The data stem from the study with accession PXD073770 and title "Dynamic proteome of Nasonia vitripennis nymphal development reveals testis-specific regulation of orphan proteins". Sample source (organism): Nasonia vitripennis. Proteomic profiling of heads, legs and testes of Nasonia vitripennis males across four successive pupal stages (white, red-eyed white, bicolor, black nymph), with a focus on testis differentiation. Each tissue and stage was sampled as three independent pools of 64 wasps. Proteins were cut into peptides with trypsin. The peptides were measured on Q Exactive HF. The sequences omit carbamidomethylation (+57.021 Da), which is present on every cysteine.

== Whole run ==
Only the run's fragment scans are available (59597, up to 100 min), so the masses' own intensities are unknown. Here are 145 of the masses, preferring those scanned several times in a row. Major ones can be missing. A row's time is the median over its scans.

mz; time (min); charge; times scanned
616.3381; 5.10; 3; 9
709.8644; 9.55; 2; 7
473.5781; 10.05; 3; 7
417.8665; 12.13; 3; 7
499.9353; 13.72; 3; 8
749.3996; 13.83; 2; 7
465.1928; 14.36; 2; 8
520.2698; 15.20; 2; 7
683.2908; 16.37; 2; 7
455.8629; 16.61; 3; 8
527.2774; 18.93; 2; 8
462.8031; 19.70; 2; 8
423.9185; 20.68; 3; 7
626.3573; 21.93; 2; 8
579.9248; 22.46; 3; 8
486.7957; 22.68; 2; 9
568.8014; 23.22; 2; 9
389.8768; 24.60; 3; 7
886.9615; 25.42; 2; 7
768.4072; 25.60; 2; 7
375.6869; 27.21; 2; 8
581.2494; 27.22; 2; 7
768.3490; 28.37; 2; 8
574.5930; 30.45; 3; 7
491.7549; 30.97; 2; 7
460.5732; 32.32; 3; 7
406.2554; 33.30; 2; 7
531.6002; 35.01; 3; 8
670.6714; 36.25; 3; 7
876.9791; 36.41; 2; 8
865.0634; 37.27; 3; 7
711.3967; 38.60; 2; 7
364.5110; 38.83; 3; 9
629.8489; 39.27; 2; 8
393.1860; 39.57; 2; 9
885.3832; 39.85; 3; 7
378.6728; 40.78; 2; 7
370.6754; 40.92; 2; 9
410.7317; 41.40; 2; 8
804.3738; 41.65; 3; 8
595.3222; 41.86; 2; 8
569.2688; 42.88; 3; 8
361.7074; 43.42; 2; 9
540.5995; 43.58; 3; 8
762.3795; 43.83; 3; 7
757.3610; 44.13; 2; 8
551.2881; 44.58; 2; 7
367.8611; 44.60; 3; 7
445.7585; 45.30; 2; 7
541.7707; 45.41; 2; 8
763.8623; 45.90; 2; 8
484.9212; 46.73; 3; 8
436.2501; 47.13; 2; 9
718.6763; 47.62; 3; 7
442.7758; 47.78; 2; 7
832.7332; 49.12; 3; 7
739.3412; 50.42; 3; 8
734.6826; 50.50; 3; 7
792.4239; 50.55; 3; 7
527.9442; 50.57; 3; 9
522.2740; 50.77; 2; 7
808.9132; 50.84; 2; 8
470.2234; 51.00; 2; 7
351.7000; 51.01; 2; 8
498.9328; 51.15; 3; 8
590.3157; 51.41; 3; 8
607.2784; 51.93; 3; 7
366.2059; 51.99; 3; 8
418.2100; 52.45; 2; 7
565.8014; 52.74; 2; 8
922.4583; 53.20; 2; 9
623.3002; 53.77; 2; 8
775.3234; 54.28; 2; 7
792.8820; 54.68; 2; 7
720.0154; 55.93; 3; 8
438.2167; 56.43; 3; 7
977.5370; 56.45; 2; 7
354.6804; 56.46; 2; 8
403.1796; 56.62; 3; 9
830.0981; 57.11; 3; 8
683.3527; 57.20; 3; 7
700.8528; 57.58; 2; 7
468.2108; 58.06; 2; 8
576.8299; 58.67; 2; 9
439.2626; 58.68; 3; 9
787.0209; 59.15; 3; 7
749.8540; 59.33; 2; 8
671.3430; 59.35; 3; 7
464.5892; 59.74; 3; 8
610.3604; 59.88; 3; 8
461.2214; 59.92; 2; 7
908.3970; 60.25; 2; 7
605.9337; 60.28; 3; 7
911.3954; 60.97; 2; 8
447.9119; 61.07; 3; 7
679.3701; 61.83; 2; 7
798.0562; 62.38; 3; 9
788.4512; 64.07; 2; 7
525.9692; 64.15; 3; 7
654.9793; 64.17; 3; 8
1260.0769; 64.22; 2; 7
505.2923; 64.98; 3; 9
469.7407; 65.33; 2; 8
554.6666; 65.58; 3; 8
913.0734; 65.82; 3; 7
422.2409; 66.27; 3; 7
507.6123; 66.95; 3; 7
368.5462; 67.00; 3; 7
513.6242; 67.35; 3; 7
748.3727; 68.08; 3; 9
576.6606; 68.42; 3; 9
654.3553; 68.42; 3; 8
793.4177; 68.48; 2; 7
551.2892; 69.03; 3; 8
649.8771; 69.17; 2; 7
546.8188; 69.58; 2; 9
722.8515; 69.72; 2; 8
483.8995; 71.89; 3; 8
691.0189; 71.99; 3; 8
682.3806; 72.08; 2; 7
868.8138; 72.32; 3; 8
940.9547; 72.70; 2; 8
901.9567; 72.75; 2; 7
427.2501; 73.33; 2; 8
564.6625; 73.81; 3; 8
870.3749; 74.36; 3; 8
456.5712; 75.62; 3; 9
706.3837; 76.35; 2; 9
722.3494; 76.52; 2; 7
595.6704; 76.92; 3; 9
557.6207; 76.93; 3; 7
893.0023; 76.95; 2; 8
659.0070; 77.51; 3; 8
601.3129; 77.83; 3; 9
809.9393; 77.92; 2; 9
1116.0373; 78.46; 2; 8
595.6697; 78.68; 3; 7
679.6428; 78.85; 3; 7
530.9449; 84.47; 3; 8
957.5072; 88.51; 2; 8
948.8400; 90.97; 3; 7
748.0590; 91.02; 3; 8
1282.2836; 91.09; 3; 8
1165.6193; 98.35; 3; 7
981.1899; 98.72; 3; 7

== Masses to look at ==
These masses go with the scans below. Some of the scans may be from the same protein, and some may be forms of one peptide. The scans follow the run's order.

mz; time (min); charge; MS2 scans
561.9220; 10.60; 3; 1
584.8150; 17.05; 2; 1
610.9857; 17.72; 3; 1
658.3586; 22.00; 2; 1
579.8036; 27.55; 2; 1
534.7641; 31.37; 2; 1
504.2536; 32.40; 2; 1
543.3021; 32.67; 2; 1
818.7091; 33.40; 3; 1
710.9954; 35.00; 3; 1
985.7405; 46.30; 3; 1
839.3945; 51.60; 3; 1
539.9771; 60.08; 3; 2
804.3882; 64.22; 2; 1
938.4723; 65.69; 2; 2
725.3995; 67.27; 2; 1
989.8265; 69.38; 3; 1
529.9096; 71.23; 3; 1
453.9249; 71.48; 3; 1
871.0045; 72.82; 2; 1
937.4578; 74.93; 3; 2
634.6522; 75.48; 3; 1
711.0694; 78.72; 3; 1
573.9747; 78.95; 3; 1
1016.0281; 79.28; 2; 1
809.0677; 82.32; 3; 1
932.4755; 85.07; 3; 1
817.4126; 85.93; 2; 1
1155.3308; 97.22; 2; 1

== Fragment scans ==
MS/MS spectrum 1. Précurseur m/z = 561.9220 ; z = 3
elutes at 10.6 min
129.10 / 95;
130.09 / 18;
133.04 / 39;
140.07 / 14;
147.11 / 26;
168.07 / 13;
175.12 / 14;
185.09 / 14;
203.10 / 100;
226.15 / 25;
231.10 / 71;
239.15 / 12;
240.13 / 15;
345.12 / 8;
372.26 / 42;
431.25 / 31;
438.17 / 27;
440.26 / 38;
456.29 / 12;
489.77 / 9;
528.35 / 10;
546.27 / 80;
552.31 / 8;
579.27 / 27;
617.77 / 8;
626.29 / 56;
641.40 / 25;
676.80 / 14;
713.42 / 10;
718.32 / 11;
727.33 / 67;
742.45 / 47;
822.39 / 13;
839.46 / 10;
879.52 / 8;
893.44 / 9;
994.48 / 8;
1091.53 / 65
Fragment matches:
m/z 175.12: y1
m/z 579.27: y5
m/z 822.39: y7
m/z 893.44: y8
m/z 994.48: y9
m/z 1091.53: y10
m/z 546.27: y10++
m/z 626.29: y11++
m/z 727.33: y13++
m/z 231.10: b2
m/z 617.77: y11-NH3++
m/z 718.32: y13-H2O++
m/z 203.10: a2
m/z 133.04: C(cam) immonium
Matches:
  TETTCPTADKTESSR	secure
From: Alpha-taxilin (100122664, A0A7M7M1W5)

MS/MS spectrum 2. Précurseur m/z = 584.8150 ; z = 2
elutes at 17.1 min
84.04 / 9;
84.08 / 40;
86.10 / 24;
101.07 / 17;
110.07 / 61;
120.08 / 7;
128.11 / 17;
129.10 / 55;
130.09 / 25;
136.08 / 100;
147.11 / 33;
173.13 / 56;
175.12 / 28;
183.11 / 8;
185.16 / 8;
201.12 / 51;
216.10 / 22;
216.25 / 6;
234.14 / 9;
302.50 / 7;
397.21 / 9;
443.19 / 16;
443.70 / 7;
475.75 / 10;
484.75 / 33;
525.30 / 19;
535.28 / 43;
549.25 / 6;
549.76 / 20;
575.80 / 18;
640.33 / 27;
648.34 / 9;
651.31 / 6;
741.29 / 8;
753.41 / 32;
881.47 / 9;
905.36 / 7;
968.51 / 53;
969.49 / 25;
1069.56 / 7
Fragment matches:
m/z 147.11: y1
m/z 234.14: y2
m/z 397.21: y3
m/z 525.30: y4
m/z 640.33: y5
m/z 753.41: y6
m/z 881.47: y7
m/z 968.51: y8
m/z 484.75: y8++
m/z 1069.56: y9
m/z 535.28: y9++
m/z 201.12: b2
m/z 129.10: y1-H2O
m/z 130.09: y1-NH3
m/z 475.75: y8-H2O++
m/z 183.11: b2-H2O
m/z 173.13: a2
m/z 575.80: p-H2O++
m/z 216.10: int. SQ
m/z 84.04: Q-NH3 immonium
m/z 84.08: K-NH3 immonium
m/z 86.10: L/I immonium
m/z 101.07: Q immonium
m/z 136.08: Y immonium
Matches:
  VTSQIDKYSK	secure
From: U4/U6 small nuclear ribonucleoprotein Prp31 (A0A7M7Q5B8)

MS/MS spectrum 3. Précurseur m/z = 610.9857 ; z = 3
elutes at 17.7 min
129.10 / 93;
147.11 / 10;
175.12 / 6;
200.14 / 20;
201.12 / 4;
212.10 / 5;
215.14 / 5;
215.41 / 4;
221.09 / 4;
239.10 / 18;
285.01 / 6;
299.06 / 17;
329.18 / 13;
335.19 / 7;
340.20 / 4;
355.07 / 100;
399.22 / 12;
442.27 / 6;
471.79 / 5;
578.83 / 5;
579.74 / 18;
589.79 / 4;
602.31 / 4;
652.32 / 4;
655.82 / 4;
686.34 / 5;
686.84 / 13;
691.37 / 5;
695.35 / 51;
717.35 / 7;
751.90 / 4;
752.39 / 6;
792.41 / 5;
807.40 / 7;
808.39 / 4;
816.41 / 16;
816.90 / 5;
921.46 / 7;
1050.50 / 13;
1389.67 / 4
Fragment matches:
m/z 147.11: y1
m/z 335.19: y3
m/z 691.37: y6
m/z 792.41: y7
m/z 921.46: y8
m/z 1050.50: y9
m/z 589.79: y10++
m/z 1389.67: y12
m/z 695.35: y12++
m/z 751.90: y13++
m/z 816.41: y14++
m/z 200.14: b2
m/z 329.18: b3
m/z 442.27: b4
m/z 129.10: y1-H2O
m/z 686.34: y12-H2O++
m/z 686.84: y12-NH3++
m/z 807.40: y14-H2O++
m/z 340.20: int. PNK
Matches:
  AKEIPNKEETENISTK	secure
From: Alpha-taxilin (100122664, A0A7M7M1W5)

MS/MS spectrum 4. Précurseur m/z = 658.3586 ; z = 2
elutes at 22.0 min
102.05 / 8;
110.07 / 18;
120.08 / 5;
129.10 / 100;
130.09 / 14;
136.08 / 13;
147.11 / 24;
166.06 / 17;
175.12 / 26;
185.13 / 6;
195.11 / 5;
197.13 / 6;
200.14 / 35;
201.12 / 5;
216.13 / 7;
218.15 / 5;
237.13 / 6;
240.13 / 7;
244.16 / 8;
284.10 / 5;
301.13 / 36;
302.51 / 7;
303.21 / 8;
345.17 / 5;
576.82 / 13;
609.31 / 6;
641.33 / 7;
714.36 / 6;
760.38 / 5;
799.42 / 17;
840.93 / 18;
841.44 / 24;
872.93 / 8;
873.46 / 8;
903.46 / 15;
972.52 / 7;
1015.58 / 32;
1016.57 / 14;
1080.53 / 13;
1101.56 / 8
Fragment matches: nothing assigned
Matches: no reliable match

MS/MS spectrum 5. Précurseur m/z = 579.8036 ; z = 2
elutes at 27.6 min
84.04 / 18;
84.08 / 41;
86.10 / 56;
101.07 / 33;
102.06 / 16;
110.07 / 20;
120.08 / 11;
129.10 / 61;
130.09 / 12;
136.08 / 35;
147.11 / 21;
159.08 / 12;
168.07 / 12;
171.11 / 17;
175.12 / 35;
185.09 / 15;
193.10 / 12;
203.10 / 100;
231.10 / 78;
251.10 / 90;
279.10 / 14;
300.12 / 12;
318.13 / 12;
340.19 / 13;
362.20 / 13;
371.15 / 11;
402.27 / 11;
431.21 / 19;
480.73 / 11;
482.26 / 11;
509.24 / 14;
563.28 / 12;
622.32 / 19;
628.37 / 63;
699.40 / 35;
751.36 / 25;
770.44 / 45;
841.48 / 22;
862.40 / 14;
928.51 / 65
Fragment matches:
m/z 147.11: y1
m/z 402.27: y4
m/z 628.37: y6
m/z 699.40: y7
m/z 770.44: y8
m/z 841.48: y9
m/z 928.51: y10
m/z 231.10: b2
m/z 318.13: b3
m/z 129.10: y1-H2O
m/z 130.09: y1-NH3
m/z 300.12: b3-H2O
m/z 371.15: b4-H2O
m/z 203.10: a2
m/z 159.08: int. SA
m/z 340.19: int. PEL
m/z 482.26: int. PELAA
m/z 84.04: E-H2O immonium
m/z 84.08: K-NH3 immonium
m/z 86.10: L/I immonium
m/z 102.06: E immonium
Matches:
  TESAAAPELAAK	secure
From: Sister chromatid cohesion protein PDS5 homolog B (A0A7M7PXX8)
Likely interfering peptide: DYQELM[Oxidation]NTK/2 at m/z 579.26, with b2 279.10, y3 362.20, y4 509.24, y5 622.32, y6 751.36

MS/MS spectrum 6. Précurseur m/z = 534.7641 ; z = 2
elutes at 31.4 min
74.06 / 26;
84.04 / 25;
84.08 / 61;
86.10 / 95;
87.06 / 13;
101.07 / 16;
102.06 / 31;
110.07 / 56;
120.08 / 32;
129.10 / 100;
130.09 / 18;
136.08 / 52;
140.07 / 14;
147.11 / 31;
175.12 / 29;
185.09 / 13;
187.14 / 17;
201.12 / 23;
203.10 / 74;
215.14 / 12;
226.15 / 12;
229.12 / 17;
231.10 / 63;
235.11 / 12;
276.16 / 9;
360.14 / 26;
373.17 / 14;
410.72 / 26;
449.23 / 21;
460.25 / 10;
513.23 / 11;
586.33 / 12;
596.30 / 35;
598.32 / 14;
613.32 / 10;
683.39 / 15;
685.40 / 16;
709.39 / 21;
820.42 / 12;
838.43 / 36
Fragment matches:
m/z 147.11: y1
m/z 449.23: y4
m/z 596.30: y5
m/z 709.39: y6
m/z 838.43: y7
m/z 231.10: b2
m/z 360.14: b3
m/z 129.10: y1-H2O
m/z 130.09: y1-NH3
m/z 820.42: y7-H2O
m/z 74.06: a1
m/z 203.10: a2
m/z 235.11: int. FS
m/z 84.04: E-H2O immonium
m/z 84.08: K-NH3 immonium
m/z 86.10: L/I immonium
m/z 87.06: N immonium
m/z 102.06: E immonium
m/z 120.08: F immonium
Matches:
  TEEIFSNTK	secure
From: Sister chromatid cohesion protein PDS5 homolog B (A0A7M7PXX8)

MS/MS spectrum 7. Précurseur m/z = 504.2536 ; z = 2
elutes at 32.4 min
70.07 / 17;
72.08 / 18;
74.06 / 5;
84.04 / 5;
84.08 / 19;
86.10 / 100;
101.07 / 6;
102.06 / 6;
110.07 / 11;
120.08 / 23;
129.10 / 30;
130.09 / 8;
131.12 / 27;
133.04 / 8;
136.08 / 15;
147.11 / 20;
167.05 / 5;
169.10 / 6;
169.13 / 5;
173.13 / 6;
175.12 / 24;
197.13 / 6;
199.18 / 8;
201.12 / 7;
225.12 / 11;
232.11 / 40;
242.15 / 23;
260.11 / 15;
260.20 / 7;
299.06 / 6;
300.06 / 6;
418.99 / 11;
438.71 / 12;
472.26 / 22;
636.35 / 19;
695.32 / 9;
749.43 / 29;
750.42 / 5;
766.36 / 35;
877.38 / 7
Fragment matches:
m/z 147.11: y1
m/z 260.20: y2
m/z 695.32: y6
m/z 766.36: y7
m/z 242.15: b2
m/z 129.10: y1-H2O
m/z 130.09: y1-NH3
m/z 877.38: y8-NH3
m/z 438.71: y8-H2O++
m/z 225.12: b2-NH3
m/z 84.04: Q-NH3 immonium
m/z 84.08: K-NH3 immonium
m/z 86.10: L/I immonium
m/z 101.07: Q immonium
m/z 133.04: C(cam) immonium
Matches:
  LQAGCSMLK	secure
From: Sister chromatid cohesion protein PDS5 homolog B (A0A7M7PXX8)

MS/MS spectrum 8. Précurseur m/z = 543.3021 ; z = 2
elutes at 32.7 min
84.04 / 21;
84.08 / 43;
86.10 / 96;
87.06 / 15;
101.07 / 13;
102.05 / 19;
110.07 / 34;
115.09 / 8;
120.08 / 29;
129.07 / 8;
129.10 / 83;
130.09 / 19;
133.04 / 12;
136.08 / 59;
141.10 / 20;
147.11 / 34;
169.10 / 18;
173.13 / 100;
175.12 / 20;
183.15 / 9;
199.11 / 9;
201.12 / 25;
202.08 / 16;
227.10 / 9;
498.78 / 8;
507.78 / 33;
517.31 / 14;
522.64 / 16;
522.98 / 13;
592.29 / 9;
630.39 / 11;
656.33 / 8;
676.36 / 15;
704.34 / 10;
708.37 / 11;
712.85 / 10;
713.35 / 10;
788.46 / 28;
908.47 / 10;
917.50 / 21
Fragment matches:
m/z 175.12: y1
m/z 517.31: y4
m/z 630.39: y5
m/z 788.46: y7
m/z 917.50: y8
m/z 507.78: y9++
m/z 169.10: b2
m/z 498.78: y9-H2O++
m/z 141.10: a2
m/z 84.04: E-H2O immonium
m/z 86.10: L/I immonium
m/z 101.07: Q immonium
m/z 102.05: E immonium
Matches:
  APEGTITIQR	secure
From: poly(ADP-ribose) glycohydrolase (100121503, A0A7M7G6H2)

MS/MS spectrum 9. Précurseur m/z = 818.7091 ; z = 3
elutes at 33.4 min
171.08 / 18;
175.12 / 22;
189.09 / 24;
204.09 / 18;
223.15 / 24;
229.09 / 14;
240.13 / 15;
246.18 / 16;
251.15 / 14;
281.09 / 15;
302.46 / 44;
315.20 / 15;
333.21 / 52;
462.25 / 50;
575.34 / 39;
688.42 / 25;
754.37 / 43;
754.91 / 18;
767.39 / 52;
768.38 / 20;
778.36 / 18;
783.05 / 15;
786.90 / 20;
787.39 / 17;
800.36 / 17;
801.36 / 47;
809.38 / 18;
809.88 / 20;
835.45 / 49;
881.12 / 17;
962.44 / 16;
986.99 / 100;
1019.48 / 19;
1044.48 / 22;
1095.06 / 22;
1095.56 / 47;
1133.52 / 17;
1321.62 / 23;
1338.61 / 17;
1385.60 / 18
Fragment matches:
m/z 246.18: y2
m/z 333.21: y3
m/z 462.25: y4
m/z 575.34: y5
m/z 688.42: y6
m/z 835.45: y7
m/z 1321.62: y11
m/z 189.09: b2
m/z 315.20: y3-H2O
m/z 171.08: b2-H2O
Matches:
  STNNNEENKTEDNQM[Oxidation]LIESVK selected as M+1	uncertain
  STNNNEEN[Deamidated]KTEDNQM[Oxidation]LIESVK	outside chance
The extra dalton could be deamidation or an isotope peak.
From: Alpha-taxilin (100122664, A0A7M7M1W5), if the peptide is right

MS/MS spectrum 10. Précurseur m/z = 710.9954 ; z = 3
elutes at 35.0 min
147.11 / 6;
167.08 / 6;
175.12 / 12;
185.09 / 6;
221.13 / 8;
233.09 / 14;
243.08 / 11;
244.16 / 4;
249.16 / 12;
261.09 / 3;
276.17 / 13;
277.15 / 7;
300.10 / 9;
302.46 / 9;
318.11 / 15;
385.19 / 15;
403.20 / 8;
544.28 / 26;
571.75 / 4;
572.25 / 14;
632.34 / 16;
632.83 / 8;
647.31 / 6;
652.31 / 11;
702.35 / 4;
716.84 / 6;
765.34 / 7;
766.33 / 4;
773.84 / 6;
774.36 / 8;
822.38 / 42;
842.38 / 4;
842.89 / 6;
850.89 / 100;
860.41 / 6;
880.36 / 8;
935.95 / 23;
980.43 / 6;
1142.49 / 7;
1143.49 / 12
Fragment matches:
m/z 175.12: y1
m/z 276.17: y2
m/z 860.41: y8
m/z 544.28: y10++
m/z 652.31: y12++
m/z 716.84: y13++
m/z 822.38: y15++
m/z 850.89: y16++
m/z 935.95: y18++
m/z 261.09: b2
m/z 318.11: b3
m/z 765.34: y14-NH3++
m/z 243.08: b2-H2O
m/z 300.10: b3-H2O
m/z 233.09: a2
Matches:
  EMGIGPNETDARPAEASETR	secure
From: Sister chromatid cohesion protein PDS5 homolog B (A0A7M7PXX8)

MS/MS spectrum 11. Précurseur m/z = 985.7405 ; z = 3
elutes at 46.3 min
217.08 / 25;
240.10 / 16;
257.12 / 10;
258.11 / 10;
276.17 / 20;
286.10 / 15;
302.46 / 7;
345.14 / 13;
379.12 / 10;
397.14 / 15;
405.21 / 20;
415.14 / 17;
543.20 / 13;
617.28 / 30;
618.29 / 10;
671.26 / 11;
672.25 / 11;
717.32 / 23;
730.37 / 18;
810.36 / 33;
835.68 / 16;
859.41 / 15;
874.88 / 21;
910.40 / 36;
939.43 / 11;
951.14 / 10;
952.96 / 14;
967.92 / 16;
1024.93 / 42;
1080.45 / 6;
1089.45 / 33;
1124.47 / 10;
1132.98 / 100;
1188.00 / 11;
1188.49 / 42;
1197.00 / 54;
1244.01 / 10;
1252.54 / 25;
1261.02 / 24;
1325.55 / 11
Fragment matches:
m/z 276.17: y2
m/z 405.21: y3
m/z 617.28: y5
m/z 730.37: y6
m/z 859.41: y7
m/z 717.32: y11++
m/z 810.36: y12++
m/z 874.88: y13++
m/z 910.40: y14++
m/z 967.92: y15++
m/z 1024.93: y16++
m/z 1089.45: y17++
m/z 1132.98: y18++
m/z 1197.00: y19++
m/z 1261.02: y20++
m/z 1325.55: y21++
m/z 217.08: b2
m/z 1080.45: y17-H2O++
m/z 1124.47: y18-NH3++
m/z 1188.00: y19-H2O++
m/z 1188.49: y19-NH3++
m/z 286.10: b3-H2O
m/z 415.14: b4-H2O
m/z 543.20: b5-H2O
m/z 671.26: b6-H2O
m/z 672.25: b6-NH3
m/z 240.10: int. EQ-H2O
m/z 257.12: int. QQ
m/z 258.11: int. EQ
m/z 345.14: int. SEQ
Matches:
  ESSEQQSENDAEWCREEELPDETR selected as M+2	secure
From: Sister chromatid cohesion protein PDS5 homolog B (A0A7M7PXX8)

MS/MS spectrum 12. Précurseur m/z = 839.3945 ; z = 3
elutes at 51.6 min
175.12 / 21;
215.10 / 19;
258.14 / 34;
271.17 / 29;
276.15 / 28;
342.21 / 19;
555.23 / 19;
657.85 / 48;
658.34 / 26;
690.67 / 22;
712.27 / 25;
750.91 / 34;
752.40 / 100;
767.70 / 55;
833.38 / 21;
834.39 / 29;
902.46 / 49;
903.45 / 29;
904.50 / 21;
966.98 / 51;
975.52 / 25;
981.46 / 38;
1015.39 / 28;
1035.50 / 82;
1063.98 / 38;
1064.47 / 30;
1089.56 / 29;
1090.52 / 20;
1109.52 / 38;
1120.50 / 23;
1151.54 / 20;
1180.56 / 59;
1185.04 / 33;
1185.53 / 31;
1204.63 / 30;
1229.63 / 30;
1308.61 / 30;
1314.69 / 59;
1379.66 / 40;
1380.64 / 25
Fragment matches:
m/z 276.15: y2
m/z 1229.63: y10
m/z 750.91: y13++
m/z 902.46: y16++
m/z 966.98: y17++
m/z 1035.50: y18++
m/z 767.70: y20+++
m/z 215.10: b2
m/z 712.27: b6
m/z 1015.39: b9
m/z 1063.98: b19++
m/z 1120.50: b20++
m/z 1185.04: b21++
m/z 258.14: a3
m/z 833.38: p-NH3+++
Matches:
  VDACHESTDGTIGQQLREEIEK selected as M+1	probable
From: U4/U6 small nuclear ribonucleoprotein Prp31 (A0A7M7Q5B8)

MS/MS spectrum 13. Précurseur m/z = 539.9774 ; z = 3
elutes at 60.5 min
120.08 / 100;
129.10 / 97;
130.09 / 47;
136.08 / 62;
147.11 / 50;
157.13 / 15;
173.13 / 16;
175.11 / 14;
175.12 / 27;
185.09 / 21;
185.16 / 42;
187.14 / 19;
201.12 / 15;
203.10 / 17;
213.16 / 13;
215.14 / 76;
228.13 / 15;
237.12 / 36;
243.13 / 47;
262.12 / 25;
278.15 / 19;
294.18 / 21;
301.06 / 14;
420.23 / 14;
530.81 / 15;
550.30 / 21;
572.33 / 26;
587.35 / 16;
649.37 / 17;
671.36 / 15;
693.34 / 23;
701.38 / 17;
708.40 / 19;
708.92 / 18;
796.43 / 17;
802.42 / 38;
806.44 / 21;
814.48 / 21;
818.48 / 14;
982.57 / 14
Fragment matches:
m/z 147.11: y1
m/z 294.18: y2
m/z 818.48: y7
m/z 530.81: y10++
m/z 587.35: y11++
m/z 203.10: b2
m/z 129.10: y1-H2O
m/z 130.09: y1-NH3
m/z 185.09: b2-H2O
m/z 175.11: a2
m/z 228.13: int. LGG
m/z 120.08: F immonium
Matches:
  TTLELGGKSPNIIFK	probable
From: Aldehyde dehydrogenase domain-containing protein (A0A7M7Q608)

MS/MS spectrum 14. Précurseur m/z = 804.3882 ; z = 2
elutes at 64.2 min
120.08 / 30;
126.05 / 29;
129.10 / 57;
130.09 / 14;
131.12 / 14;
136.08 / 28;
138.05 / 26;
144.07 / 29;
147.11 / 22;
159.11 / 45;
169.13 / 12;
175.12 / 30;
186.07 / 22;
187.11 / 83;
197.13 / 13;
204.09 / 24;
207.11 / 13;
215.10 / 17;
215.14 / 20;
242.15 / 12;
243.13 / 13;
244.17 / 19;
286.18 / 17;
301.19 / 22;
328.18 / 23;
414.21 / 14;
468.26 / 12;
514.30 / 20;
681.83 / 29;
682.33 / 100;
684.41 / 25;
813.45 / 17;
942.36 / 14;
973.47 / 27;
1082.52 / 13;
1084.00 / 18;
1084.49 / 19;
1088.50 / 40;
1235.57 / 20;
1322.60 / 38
Fragment matches:
m/z 147.11: y1
m/z 244.17: y2
m/z 301.19: y3
m/z 514.30: y5
m/z 684.41: y7
m/z 813.45: y8
m/z 973.47: y9
m/z 1088.50: y10
m/z 1235.57: y11
m/z 1322.60: y12
m/z 187.11: b2
m/z 286.18: b3
m/z 129.10: y1-H2O
m/z 130.09: y1-NH3
m/z 159.11: a2
m/z 120.08: F immonium
Matches:
  SVVSFDCEGINVGPK	secure
From: 3'-5' exonuclease domain-containing protein (A0A7M6ULF7)

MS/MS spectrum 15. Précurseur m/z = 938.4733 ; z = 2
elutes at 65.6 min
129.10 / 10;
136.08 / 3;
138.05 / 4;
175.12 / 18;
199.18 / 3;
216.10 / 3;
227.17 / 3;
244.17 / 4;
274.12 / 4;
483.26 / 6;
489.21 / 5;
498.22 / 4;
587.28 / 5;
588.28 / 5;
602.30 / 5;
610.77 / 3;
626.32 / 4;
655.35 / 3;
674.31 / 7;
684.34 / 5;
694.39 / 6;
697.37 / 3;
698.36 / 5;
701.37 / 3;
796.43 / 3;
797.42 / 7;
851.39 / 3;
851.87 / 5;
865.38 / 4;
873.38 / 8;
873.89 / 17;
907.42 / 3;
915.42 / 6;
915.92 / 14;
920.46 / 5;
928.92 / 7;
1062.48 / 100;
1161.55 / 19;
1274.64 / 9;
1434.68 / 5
Fragment matches:
m/z 175.12: y1
m/z 587.28: y5
m/z 674.31: y6
m/z 1062.48: y9
m/z 1161.55: y10
m/z 1274.64: y11
m/z 1434.68: y12
m/z 227.17: b2
m/z 602.30: b5
m/z 697.37: b6-H2O
m/z 698.36: b6-NH3
m/z 796.43: b7-H2O
m/z 797.42: b7-NH3
m/z 199.18: a2
m/z 216.10: int. NT
m/z 274.12: int. CL
m/z 489.21: int. LNTC
m/z 136.08: Y immonium
Matches:
  LLNTCLVPYQSPAEDR	probable
From: Sister chromatid cohesion protein PDS5 homolog B (A0A7M7PXX8)

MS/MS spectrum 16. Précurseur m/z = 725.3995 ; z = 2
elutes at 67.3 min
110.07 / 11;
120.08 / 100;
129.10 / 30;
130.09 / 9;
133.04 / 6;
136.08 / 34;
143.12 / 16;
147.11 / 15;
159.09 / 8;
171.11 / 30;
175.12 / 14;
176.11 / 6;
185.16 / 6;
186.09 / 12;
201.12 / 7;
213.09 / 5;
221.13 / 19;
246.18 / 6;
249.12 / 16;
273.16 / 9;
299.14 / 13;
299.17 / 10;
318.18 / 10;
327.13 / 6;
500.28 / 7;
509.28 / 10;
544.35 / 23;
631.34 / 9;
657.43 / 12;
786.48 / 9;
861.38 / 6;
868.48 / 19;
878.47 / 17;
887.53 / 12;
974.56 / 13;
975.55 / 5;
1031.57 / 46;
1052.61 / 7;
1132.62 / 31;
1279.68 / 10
Fragment matches:
m/z 147.11: y1
m/z 246.18: y2
m/z 544.35: y5
m/z 657.43: y6
m/z 887.53: y8
m/z 974.56: y9
m/z 1031.57: y10
m/z 1132.62: y11
m/z 1279.68: y12
m/z 171.11: b2
m/z 318.18: b3
m/z 129.10: y1-H2O
m/z 130.09: y1-NH3
m/z 631.34: y12-H2O++
m/z 143.12: a2
m/z 186.09: int. GQ
m/z 221.13: int. FT-CO
m/z 249.12: int. FT
m/z 299.17: int. IGQ
m/z 120.08: F immonium
Matches:
  VAFTGSTEIGQLVK	secure
From: Aldehyde dehydrogenase domain-containing protein (A0A7M7Q608)

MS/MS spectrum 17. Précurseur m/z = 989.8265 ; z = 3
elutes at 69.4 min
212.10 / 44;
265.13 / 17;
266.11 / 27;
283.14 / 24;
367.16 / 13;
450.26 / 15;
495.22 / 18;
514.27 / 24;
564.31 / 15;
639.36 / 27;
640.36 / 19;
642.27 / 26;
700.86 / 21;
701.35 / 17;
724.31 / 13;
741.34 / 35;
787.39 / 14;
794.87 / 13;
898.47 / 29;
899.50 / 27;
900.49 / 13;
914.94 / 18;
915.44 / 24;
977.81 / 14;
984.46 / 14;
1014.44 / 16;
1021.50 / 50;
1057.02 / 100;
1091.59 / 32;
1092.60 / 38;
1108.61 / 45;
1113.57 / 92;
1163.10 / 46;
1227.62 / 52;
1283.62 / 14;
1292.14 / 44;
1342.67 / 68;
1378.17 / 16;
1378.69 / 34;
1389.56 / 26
Fragment matches:
m/z 899.50: y8
m/z 450.26: y8++
m/z 564.31: y10++
m/z 700.86: y13++
m/z 914.94: y17++
m/z 1021.50: y19++
m/z 1057.02: y20++
m/z 1113.57: y21++
m/z 1163.10: y22++
m/z 1227.62: y23++
m/z 1292.14: y24++
m/z 1342.67: y25++
m/z 1378.17: y26++
m/z 212.10: b2
m/z 283.14: b3
m/z 642.27: b6
m/z 741.34: b7
m/z 1283.62: y24-NH3++
m/z 265.13: b3-H2O
m/z 266.11: b3-NH3
m/z 367.16: b4-NH3
m/z 495.22: b5-H2O
m/z 724.31: b7-NH3
m/z 915.44: y17++ 13C
Matches:
  NPATEEVIANVQQGDASDIDQAVQAARR selected as M+1	probable
From: Aldehyde dehydrogenase domain-containing protein (A0A7M7Q608)

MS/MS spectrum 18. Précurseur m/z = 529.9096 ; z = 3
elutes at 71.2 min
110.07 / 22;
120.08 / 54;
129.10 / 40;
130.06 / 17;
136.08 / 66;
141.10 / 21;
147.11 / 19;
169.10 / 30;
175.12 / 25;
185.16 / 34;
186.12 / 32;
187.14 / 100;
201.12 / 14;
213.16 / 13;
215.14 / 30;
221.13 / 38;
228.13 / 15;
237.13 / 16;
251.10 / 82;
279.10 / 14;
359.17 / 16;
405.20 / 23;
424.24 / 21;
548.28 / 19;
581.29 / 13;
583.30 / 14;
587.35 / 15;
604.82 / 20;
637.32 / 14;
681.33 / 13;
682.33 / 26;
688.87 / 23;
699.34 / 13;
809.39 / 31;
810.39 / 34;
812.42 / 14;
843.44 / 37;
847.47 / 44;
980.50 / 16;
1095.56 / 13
Fragment matches:
m/z 147.11: y1
m/z 681.33: y5
m/z 810.39: y6
m/z 980.50: y8
m/z 279.10: b2
m/z 129.10: y1-H2O
m/z 251.10: a2
m/z 110.07: H immonium
m/z 120.08: F immonium
m/z 136.08: Y immonium
m/z 682.33: y5 13C
Matches:
  DYAQEAVEYFSHK selected as M+1	favoured
From: 3'-5' exonuclease domain-containing protein (A0A7M6ULF7), if the peptide is right

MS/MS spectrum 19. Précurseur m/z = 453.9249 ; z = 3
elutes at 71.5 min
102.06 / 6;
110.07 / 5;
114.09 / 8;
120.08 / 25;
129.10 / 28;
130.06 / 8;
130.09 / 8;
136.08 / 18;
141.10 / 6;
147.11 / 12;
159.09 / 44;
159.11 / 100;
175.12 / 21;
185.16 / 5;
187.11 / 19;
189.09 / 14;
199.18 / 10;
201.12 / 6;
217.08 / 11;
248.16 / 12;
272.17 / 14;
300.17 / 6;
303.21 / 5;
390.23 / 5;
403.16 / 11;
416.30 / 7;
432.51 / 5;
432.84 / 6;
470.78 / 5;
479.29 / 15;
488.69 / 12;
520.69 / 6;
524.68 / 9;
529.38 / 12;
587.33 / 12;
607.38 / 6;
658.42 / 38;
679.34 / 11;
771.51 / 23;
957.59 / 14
Fragment matches:
m/z 175.12: y1
m/z 303.21: y2
m/z 416.30: y3
m/z 529.38: y4
m/z 658.42: y5
m/z 771.51: y6
m/z 957.59: y7
m/z 479.29: y7++
m/z 587.33: y9++
m/z 187.11: b2
m/z 470.78: y7-NH3++
m/z 159.11: a2
m/z 189.09: int. SE-CO
m/z 217.08: int. SE
m/z 272.17: int. WI-CO
m/z 300.17: int. WI
m/z 403.16: int. SEW
m/z 102.06: E immonium
m/z 159.09: W immonium
Matches:
  SVSEWIEIIKR	secure
From: Sister chromatid cohesion protein PDS5 homolog B (A0A7M7PXX8)

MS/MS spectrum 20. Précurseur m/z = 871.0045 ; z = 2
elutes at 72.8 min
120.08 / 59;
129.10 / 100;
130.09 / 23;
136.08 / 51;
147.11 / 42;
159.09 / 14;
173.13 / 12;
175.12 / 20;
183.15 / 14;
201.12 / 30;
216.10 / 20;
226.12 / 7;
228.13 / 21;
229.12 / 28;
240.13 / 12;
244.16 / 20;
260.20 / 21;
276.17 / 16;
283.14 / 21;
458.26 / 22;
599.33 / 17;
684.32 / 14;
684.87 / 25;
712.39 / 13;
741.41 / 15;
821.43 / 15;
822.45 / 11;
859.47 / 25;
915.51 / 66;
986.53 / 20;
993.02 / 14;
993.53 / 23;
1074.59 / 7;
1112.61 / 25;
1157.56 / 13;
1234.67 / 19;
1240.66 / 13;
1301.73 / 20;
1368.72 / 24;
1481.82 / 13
Fragment matches:
m/z 147.11: y1
m/z 260.20: y2
m/z 599.33: b5
m/z 712.39: b6
m/z 859.47: b7
m/z 1112.61: b10
m/z 1240.66: b11
m/z 1368.72: b12
m/z 684.87: b12++
m/z 1481.82: b13
m/z 741.41: b13++
m/z 129.10: y1-H2O
m/z 130.09: y1-NH3
m/z 120.08: F immonium
Matches:
  IAREEIFGPVQQILK	secure
From: Aldehyde dehydrogenase domain-containing protein (A0A7M7Q608)

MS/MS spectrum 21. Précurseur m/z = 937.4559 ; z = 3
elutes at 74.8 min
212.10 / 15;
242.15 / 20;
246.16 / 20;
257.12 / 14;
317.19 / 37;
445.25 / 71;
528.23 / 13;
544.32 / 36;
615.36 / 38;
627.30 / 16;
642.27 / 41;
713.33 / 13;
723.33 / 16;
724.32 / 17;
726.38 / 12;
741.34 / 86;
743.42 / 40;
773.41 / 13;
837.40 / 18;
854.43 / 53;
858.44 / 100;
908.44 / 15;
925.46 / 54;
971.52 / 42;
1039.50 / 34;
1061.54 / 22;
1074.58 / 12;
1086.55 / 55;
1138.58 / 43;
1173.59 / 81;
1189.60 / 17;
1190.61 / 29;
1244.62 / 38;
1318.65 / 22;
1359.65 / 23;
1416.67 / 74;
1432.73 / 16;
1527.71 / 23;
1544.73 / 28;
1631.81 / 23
Fragment matches:
m/z 246.16: y2
m/z 317.19: y3
m/z 445.25: y4
m/z 544.32: y5
m/z 615.36: y6
m/z 743.42: y7
m/z 858.44: y8
m/z 971.52: y9
m/z 1086.55: y10
m/z 1173.59: y11
m/z 1244.62: y12
m/z 1359.65: y13
m/z 1416.67: y14
m/z 1544.73: y15
m/z 212.10: b2
m/z 642.27: b6
m/z 741.34: b7
m/z 854.43: b8
m/z 925.46: b9
m/z 1039.50: b10
m/z 1138.58: b11
m/z 1527.71: y15-NH3
m/z 723.33: b7-H2O
m/z 724.32: b7-NH3
m/z 837.40: b8-NH3
m/z 908.44: b9-NH3
m/z 257.12: int. QQ
m/z 528.23: int. PATEE
m/z 627.30: int. PATEEV
Matches:
  NPATEEVIANVQQGDASDIDQAVQAAR	secure
From: Aldehyde dehydrogenase domain-containing protein (A0A7M7Q608)

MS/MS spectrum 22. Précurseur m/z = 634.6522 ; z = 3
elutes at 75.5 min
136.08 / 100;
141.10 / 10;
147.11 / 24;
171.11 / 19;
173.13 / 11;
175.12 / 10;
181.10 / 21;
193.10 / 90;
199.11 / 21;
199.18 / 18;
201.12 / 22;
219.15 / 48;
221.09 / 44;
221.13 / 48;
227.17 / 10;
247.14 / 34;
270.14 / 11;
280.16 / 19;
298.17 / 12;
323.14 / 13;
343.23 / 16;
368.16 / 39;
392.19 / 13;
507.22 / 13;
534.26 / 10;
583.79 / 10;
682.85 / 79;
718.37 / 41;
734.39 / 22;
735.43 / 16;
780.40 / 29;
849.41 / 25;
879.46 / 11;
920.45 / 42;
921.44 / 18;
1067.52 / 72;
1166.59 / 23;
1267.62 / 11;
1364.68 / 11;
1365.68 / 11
Fragment matches:
m/z 147.11: y1
m/z 392.19: y3
m/z 507.22: y4
m/z 734.39: y6
m/z 849.41: y7
m/z 920.45: y8
m/z 1067.52: y9
m/z 534.26: y9++
m/z 1166.59: y10
m/z 583.79: y10++
m/z 1364.68: y12
m/z 682.85: y12++
m/z 718.37: y13++
m/z 221.09: b2
m/z 368.16: b3
m/z 1267.62: b12
m/z 193.10: a2
m/z 171.11: int. VA
m/z 173.13: int. TV-CO
m/z 181.10: int. PT-H2O
m/z 199.11: int. PT
m/z 201.12: int. TV
m/z 219.15: int. FV-CO
m/z 247.14: int. FV
m/z 270.14: int. APT
m/z 280.16: int. PTV-H2O
m/z 298.17: int. PTV
m/z 136.08: Y immonium
m/z 1365.68: y12 13C
Matches:
  GYFVAPTVFADVKDNMK	secure
From: Aldehyde dehydrogenase domain-containing protein (A0A7M7Q608)

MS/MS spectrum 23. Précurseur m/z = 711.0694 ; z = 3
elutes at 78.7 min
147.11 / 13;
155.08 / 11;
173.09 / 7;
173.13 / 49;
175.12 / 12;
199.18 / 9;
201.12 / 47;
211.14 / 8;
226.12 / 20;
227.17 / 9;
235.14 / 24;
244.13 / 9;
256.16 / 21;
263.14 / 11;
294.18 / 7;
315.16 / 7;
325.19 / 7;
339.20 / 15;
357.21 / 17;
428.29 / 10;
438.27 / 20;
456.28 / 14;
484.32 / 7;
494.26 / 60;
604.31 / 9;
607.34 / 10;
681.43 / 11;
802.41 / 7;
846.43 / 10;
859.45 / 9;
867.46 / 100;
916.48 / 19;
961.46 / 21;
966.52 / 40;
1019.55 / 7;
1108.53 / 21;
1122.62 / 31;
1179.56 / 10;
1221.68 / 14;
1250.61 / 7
Fragment matches:
m/z 147.11: y1
m/z 859.45: b7
m/z 916.48: b8
m/z 244.13: y2-H2O
Matches:
  IAREEIFGPVQQILKFDK	uncertain
From: Aldehyde dehydrogenase domain-containing protein (A0A7M7Q608), if the peptide is right

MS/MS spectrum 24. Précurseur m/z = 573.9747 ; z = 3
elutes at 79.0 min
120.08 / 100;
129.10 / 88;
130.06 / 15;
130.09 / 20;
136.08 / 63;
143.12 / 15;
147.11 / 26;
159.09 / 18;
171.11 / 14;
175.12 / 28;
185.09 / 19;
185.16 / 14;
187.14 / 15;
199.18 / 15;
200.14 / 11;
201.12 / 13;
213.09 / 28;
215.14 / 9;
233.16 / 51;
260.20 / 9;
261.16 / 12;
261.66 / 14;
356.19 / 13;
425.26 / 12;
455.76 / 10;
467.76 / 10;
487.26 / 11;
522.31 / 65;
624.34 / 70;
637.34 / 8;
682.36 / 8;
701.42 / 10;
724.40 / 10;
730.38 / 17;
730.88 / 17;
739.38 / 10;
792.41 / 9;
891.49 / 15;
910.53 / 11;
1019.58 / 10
Fragment matches:
m/z 147.11: y1
m/z 891.49: y7
m/z 1019.58: y8
m/z 624.34: y10++
m/z 730.38: y12++
m/z 487.26: y12+++
m/z 261.16: b2
m/z 129.10: y1-H2O
m/z 130.09: y1-NH3
m/z 233.16: a2
m/z 120.08: F immonium
Matches:
  FLPDPMKVQEFLQK	probable
From: Sister chromatid cohesion protein PDS5 homolog B (A0A7M7PXX8)

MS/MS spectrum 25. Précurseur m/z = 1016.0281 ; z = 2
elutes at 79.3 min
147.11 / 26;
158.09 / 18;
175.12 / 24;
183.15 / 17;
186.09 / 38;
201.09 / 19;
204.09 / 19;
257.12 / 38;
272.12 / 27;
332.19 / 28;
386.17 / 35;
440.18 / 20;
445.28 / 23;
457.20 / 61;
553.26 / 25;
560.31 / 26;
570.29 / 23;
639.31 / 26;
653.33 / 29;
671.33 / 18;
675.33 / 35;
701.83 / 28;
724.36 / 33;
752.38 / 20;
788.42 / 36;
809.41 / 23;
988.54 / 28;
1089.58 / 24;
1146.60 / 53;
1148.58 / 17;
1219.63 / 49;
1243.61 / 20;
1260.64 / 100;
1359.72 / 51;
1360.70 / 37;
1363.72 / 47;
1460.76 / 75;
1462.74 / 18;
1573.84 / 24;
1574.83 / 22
Fragment matches:
m/z 147.11: y1
m/z 332.19: y3
m/z 445.28: y4
m/z 560.31: y5
m/z 675.33: y6
m/z 788.42: y7
m/z 988.54: y9
m/z 1089.58: y10
m/z 1146.60: y11
m/z 1260.64: y12
m/z 1359.72: y13
m/z 1460.76: y14
m/z 1573.84: y15
m/z 186.09: b2
m/z 257.12: b3
m/z 386.17: b4
m/z 457.20: b5
m/z 570.29: b6
m/z 671.33: b7
m/z 1243.61: y12-NH3
m/z 440.18: b5-NH3
m/z 553.26: b6-NH3
m/z 653.33: b7-H2O
m/z 752.38: b8-H2O
m/z 158.09: a2
m/z 201.09: int. AE
m/z 272.12: int. AAE
Matches:
  NAAEALTVNGTSIIDDINAK selected as M+1	secure
From: Alpha-taxilin (100122664, A0A7M7M1W5)

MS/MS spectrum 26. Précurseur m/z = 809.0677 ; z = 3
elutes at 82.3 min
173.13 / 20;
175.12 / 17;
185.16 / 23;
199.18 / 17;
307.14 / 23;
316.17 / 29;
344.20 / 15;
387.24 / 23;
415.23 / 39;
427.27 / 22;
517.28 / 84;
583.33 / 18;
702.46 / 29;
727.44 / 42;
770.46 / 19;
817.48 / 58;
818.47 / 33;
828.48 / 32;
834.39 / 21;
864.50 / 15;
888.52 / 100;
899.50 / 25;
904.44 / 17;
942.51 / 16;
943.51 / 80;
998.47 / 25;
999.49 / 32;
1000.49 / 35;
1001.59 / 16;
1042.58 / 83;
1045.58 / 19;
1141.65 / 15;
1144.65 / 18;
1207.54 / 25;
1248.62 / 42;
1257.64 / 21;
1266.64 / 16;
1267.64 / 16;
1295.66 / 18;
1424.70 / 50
Fragment matches:
m/z 307.14: y2
m/z 517.28: y4
m/z 904.44: b7
m/z 1207.54: b10
Matches:
  YRPLCDVSSEIMDQLVPICK selected as M+2	uncertain
From: Sister chromatid cohesion protein PDS5 homolog B (A0A7M7PXX8), if the peptide is right

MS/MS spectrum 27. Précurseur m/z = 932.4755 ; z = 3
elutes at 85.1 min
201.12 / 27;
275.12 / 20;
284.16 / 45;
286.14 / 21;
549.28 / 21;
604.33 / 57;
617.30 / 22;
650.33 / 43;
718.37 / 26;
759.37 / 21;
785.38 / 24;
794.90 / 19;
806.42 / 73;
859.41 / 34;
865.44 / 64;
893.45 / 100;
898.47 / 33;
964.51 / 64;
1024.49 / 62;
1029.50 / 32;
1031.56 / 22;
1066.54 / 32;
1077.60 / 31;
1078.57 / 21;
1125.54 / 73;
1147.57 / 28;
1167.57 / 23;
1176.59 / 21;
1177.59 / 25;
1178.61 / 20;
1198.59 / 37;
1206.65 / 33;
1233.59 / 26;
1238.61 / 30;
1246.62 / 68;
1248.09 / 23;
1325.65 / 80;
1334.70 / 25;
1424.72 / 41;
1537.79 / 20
Fragment matches: nothing assigned
Matches: unidentified
A peptide near this m/z would explain some peaks: HHPLNWIMFGLNGAEIVFNPSATTK/3 at m/z 932.14, with b2 275.12, y6 604.33, y7 718.37, b6 785.38, y8 865.44, b7 898.47, y9 964.51, y10 1077.60, y13 1334.70

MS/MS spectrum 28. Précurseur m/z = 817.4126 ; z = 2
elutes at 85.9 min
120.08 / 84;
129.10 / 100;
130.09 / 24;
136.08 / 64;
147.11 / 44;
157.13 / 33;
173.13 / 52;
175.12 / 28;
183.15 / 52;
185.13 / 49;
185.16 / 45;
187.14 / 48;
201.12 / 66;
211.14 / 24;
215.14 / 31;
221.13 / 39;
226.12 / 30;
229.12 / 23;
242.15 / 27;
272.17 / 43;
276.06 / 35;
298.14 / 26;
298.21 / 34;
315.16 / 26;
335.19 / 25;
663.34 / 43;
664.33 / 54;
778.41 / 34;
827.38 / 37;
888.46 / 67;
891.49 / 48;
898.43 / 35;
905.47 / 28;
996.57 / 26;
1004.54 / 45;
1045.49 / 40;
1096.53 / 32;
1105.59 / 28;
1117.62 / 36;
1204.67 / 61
Fragment matches:
m/z 175.12: y1
m/z 272.17: y2
m/z 905.47: y7
m/z 1004.54: y8
m/z 1117.62: y9
m/z 276.06: b2
m/z 136.08: Y immonium
Matches:
  DCLQIVDEIIYPR	secure
From: 3'-5' exonuclease domain-containing protein (A0A7M6ULF7)
Likely interfering peptide: LVGPYDVLCGLITSK/2 at m/z 817.95, with y1 147.11, y3 335.19, y7 778.41, y8 891.49, y10 1105.59

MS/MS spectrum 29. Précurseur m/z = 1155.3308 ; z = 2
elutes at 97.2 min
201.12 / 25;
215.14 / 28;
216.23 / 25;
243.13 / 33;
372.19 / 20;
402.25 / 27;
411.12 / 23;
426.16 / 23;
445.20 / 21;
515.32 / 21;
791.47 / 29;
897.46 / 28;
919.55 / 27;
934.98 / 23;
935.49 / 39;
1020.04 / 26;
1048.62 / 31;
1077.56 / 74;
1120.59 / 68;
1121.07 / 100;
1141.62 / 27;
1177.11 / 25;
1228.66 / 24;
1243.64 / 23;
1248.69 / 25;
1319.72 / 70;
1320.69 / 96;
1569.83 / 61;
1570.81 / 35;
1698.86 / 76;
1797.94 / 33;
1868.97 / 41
Fragment matches: nothing assigned
Matches: not identified

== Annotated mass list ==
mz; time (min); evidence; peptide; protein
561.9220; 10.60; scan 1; TETTCPTADKTESSR; Alpha-taxilin (A0A7M7M1W5)
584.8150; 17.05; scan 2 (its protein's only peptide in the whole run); VTSQIDKYSK; U4/U6 small nuclear ribonucleoprotein Prp31 (A0A7M7Q5B8) (rests on one peptide)
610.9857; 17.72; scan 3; AKEIPNKEETENISTK; Alpha-taxilin (A0A7M7M1W5)
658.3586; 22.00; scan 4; no label; -
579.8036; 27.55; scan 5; TESAAAPELAAK; Sister chromatid cohesion protein PDS5 homolog B (A0A7M7PXX8)
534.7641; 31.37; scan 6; TEEIFSNTK; Sister chromatid cohesion protein PDS5 homolog B (A0A7M7PXX8)
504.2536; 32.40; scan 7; LQAGCSMLK; Sister chromatid cohesion protein PDS5 homolog B (A0A7M7PXX8)
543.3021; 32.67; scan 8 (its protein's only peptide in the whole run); APEGTITIQR; poly(ADP-ribose) glycohydrolase (A0A7M7G6H2) (rests on one peptide)
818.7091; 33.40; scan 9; STNNNEENKTEDNQM[Oxidation]LIESVK selected as M+1 (only a guess); Alpha-taxilin (A0A7M7M1W5), if the peptide is right
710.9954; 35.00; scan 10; EMGIGPNETDARPAEASETR; Sister chromatid cohesion protein PDS5 homolog B (A0A7M7PXX8)
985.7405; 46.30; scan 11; ESSEQQSENDAEWCREEELPDETR selected as M+2; Sister chromatid cohesion protein PDS5 homolog B (A0A7M7PXX8)
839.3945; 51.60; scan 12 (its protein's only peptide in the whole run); VDACHESTDGTIGQQLREEIEK selected as M+1; U4/U6 small nuclear ribonucleoprotein Prp31 (A0A7M7Q5B8) (rests on one peptide)
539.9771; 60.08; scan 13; TTLELGGKSPNIIFK; Aldehyde dehydrogenase domain-containing protein (A0A7M7Q608)
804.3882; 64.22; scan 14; SVVSFDCEGINVGPK; 3'-5' exonuclease domain-containing protein (A0A7M6ULF7)
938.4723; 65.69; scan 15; LLNTCLVPYQSPAEDR; Sister chromatid cohesion protein PDS5 homolog B (A0A7M7PXX8)
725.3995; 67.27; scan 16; VAFTGSTEIGQLVK; Aldehyde dehydrogenase domain-containing protein (A0A7M7Q608)
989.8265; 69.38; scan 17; NPATEEVIANVQQGDASDIDQAVQAARR selected as M+1; Aldehyde dehydrogenase domain-containing protein (A0A7M7Q608)
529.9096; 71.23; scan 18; DYAQEAVEYFSHK selected as M+1 (uncertain); 3'-5' exonuclease domain-containing protein (A0A7M6ULF7), if the peptide is right
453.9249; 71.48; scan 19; SVSEWIEIIKR; Sister chromatid cohesion protein PDS5 homolog B (A0A7M7PXX8)
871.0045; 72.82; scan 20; IAREEIFGPVQQILK; Aldehyde dehydrogenase domain-containing protein (A0A7M7Q608)
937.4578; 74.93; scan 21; NPATEEVIANVQQGDASDIDQAVQAAR; Aldehyde dehydrogenase domain-containing protein (A0A7M7Q608)
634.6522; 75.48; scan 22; GYFVAPTVFADVKDNMK; Aldehyde dehydrogenase domain-containing protein (A0A7M7Q608)
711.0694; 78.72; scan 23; IAREEIFGPVQQILKFDK (uncertain); Aldehyde dehydrogenase domain-containing protein (A0A7M7Q608), if the peptide is right
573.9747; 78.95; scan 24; FLPDPMKVQEFLQK; Sister chromatid cohesion protein PDS5 homolog B (A0A7M7PXX8)
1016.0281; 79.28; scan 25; NAAEALTVNGTSIIDDINAK selected as M+1; Alpha-taxilin (A0A7M7M1W5)
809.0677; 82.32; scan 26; YRPLCDVSSEIMDQLVPICK selected as M+2 (uncertain); Sister chromatid cohesion protein PDS5 homolog B (A0A7M7PXX8), if the peptide is right
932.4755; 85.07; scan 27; no label; -
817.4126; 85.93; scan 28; DCLQIVDEIIYPR; 3'-5' exonuclease domain-containing protein (A0A7M6ULF7)
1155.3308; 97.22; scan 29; no label; -

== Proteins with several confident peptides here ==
- Scans 1, 3 and 25: 3 peptides of Alpha-taxilin (100122664, A0A7M7M1W5). These scans cover residues 390-409, 419-433 and 440-455 of its 611 residues. Scan 9 may belong here too.
- Scans 2 and 12: 2 peptides of U4/U6 small nuclear ribonucleoprotein Prp31 (A0A7M7Q5B8). These scans cover residues 63-72 and 305-326 of its 491 residues.
- Scans 5, 6, 7, 10, 11, 15, 19 and 24: 8 peptides of Sister chromatid cohesion protein PDS5 homolog B (A0A7M7PXX8). These scans cover residues 451-466, 498-520, 527-540, 794-817, 873-881, 1110-1118 and 1157-1176 of its 1203 residues. Scan 26 may belong here too.
- Scans 13, 16, 17, 20, 21 and 22: 6 peptides of Aldehyde dehydrogenase domain-containing protein (A0A7M7Q608). These scans cover residues 53-80, 252-265, 276-290 and 389-420 of its 511 residues. Scan 23 may belong here too.
- Scans 14 and 28: 2 peptides of 3'-5' exonuclease domain-containing protein (A0A7M6ULF7). These scans cover residues 390-402 and 410-424 of its 829 residues. Scan 18 may belong here too.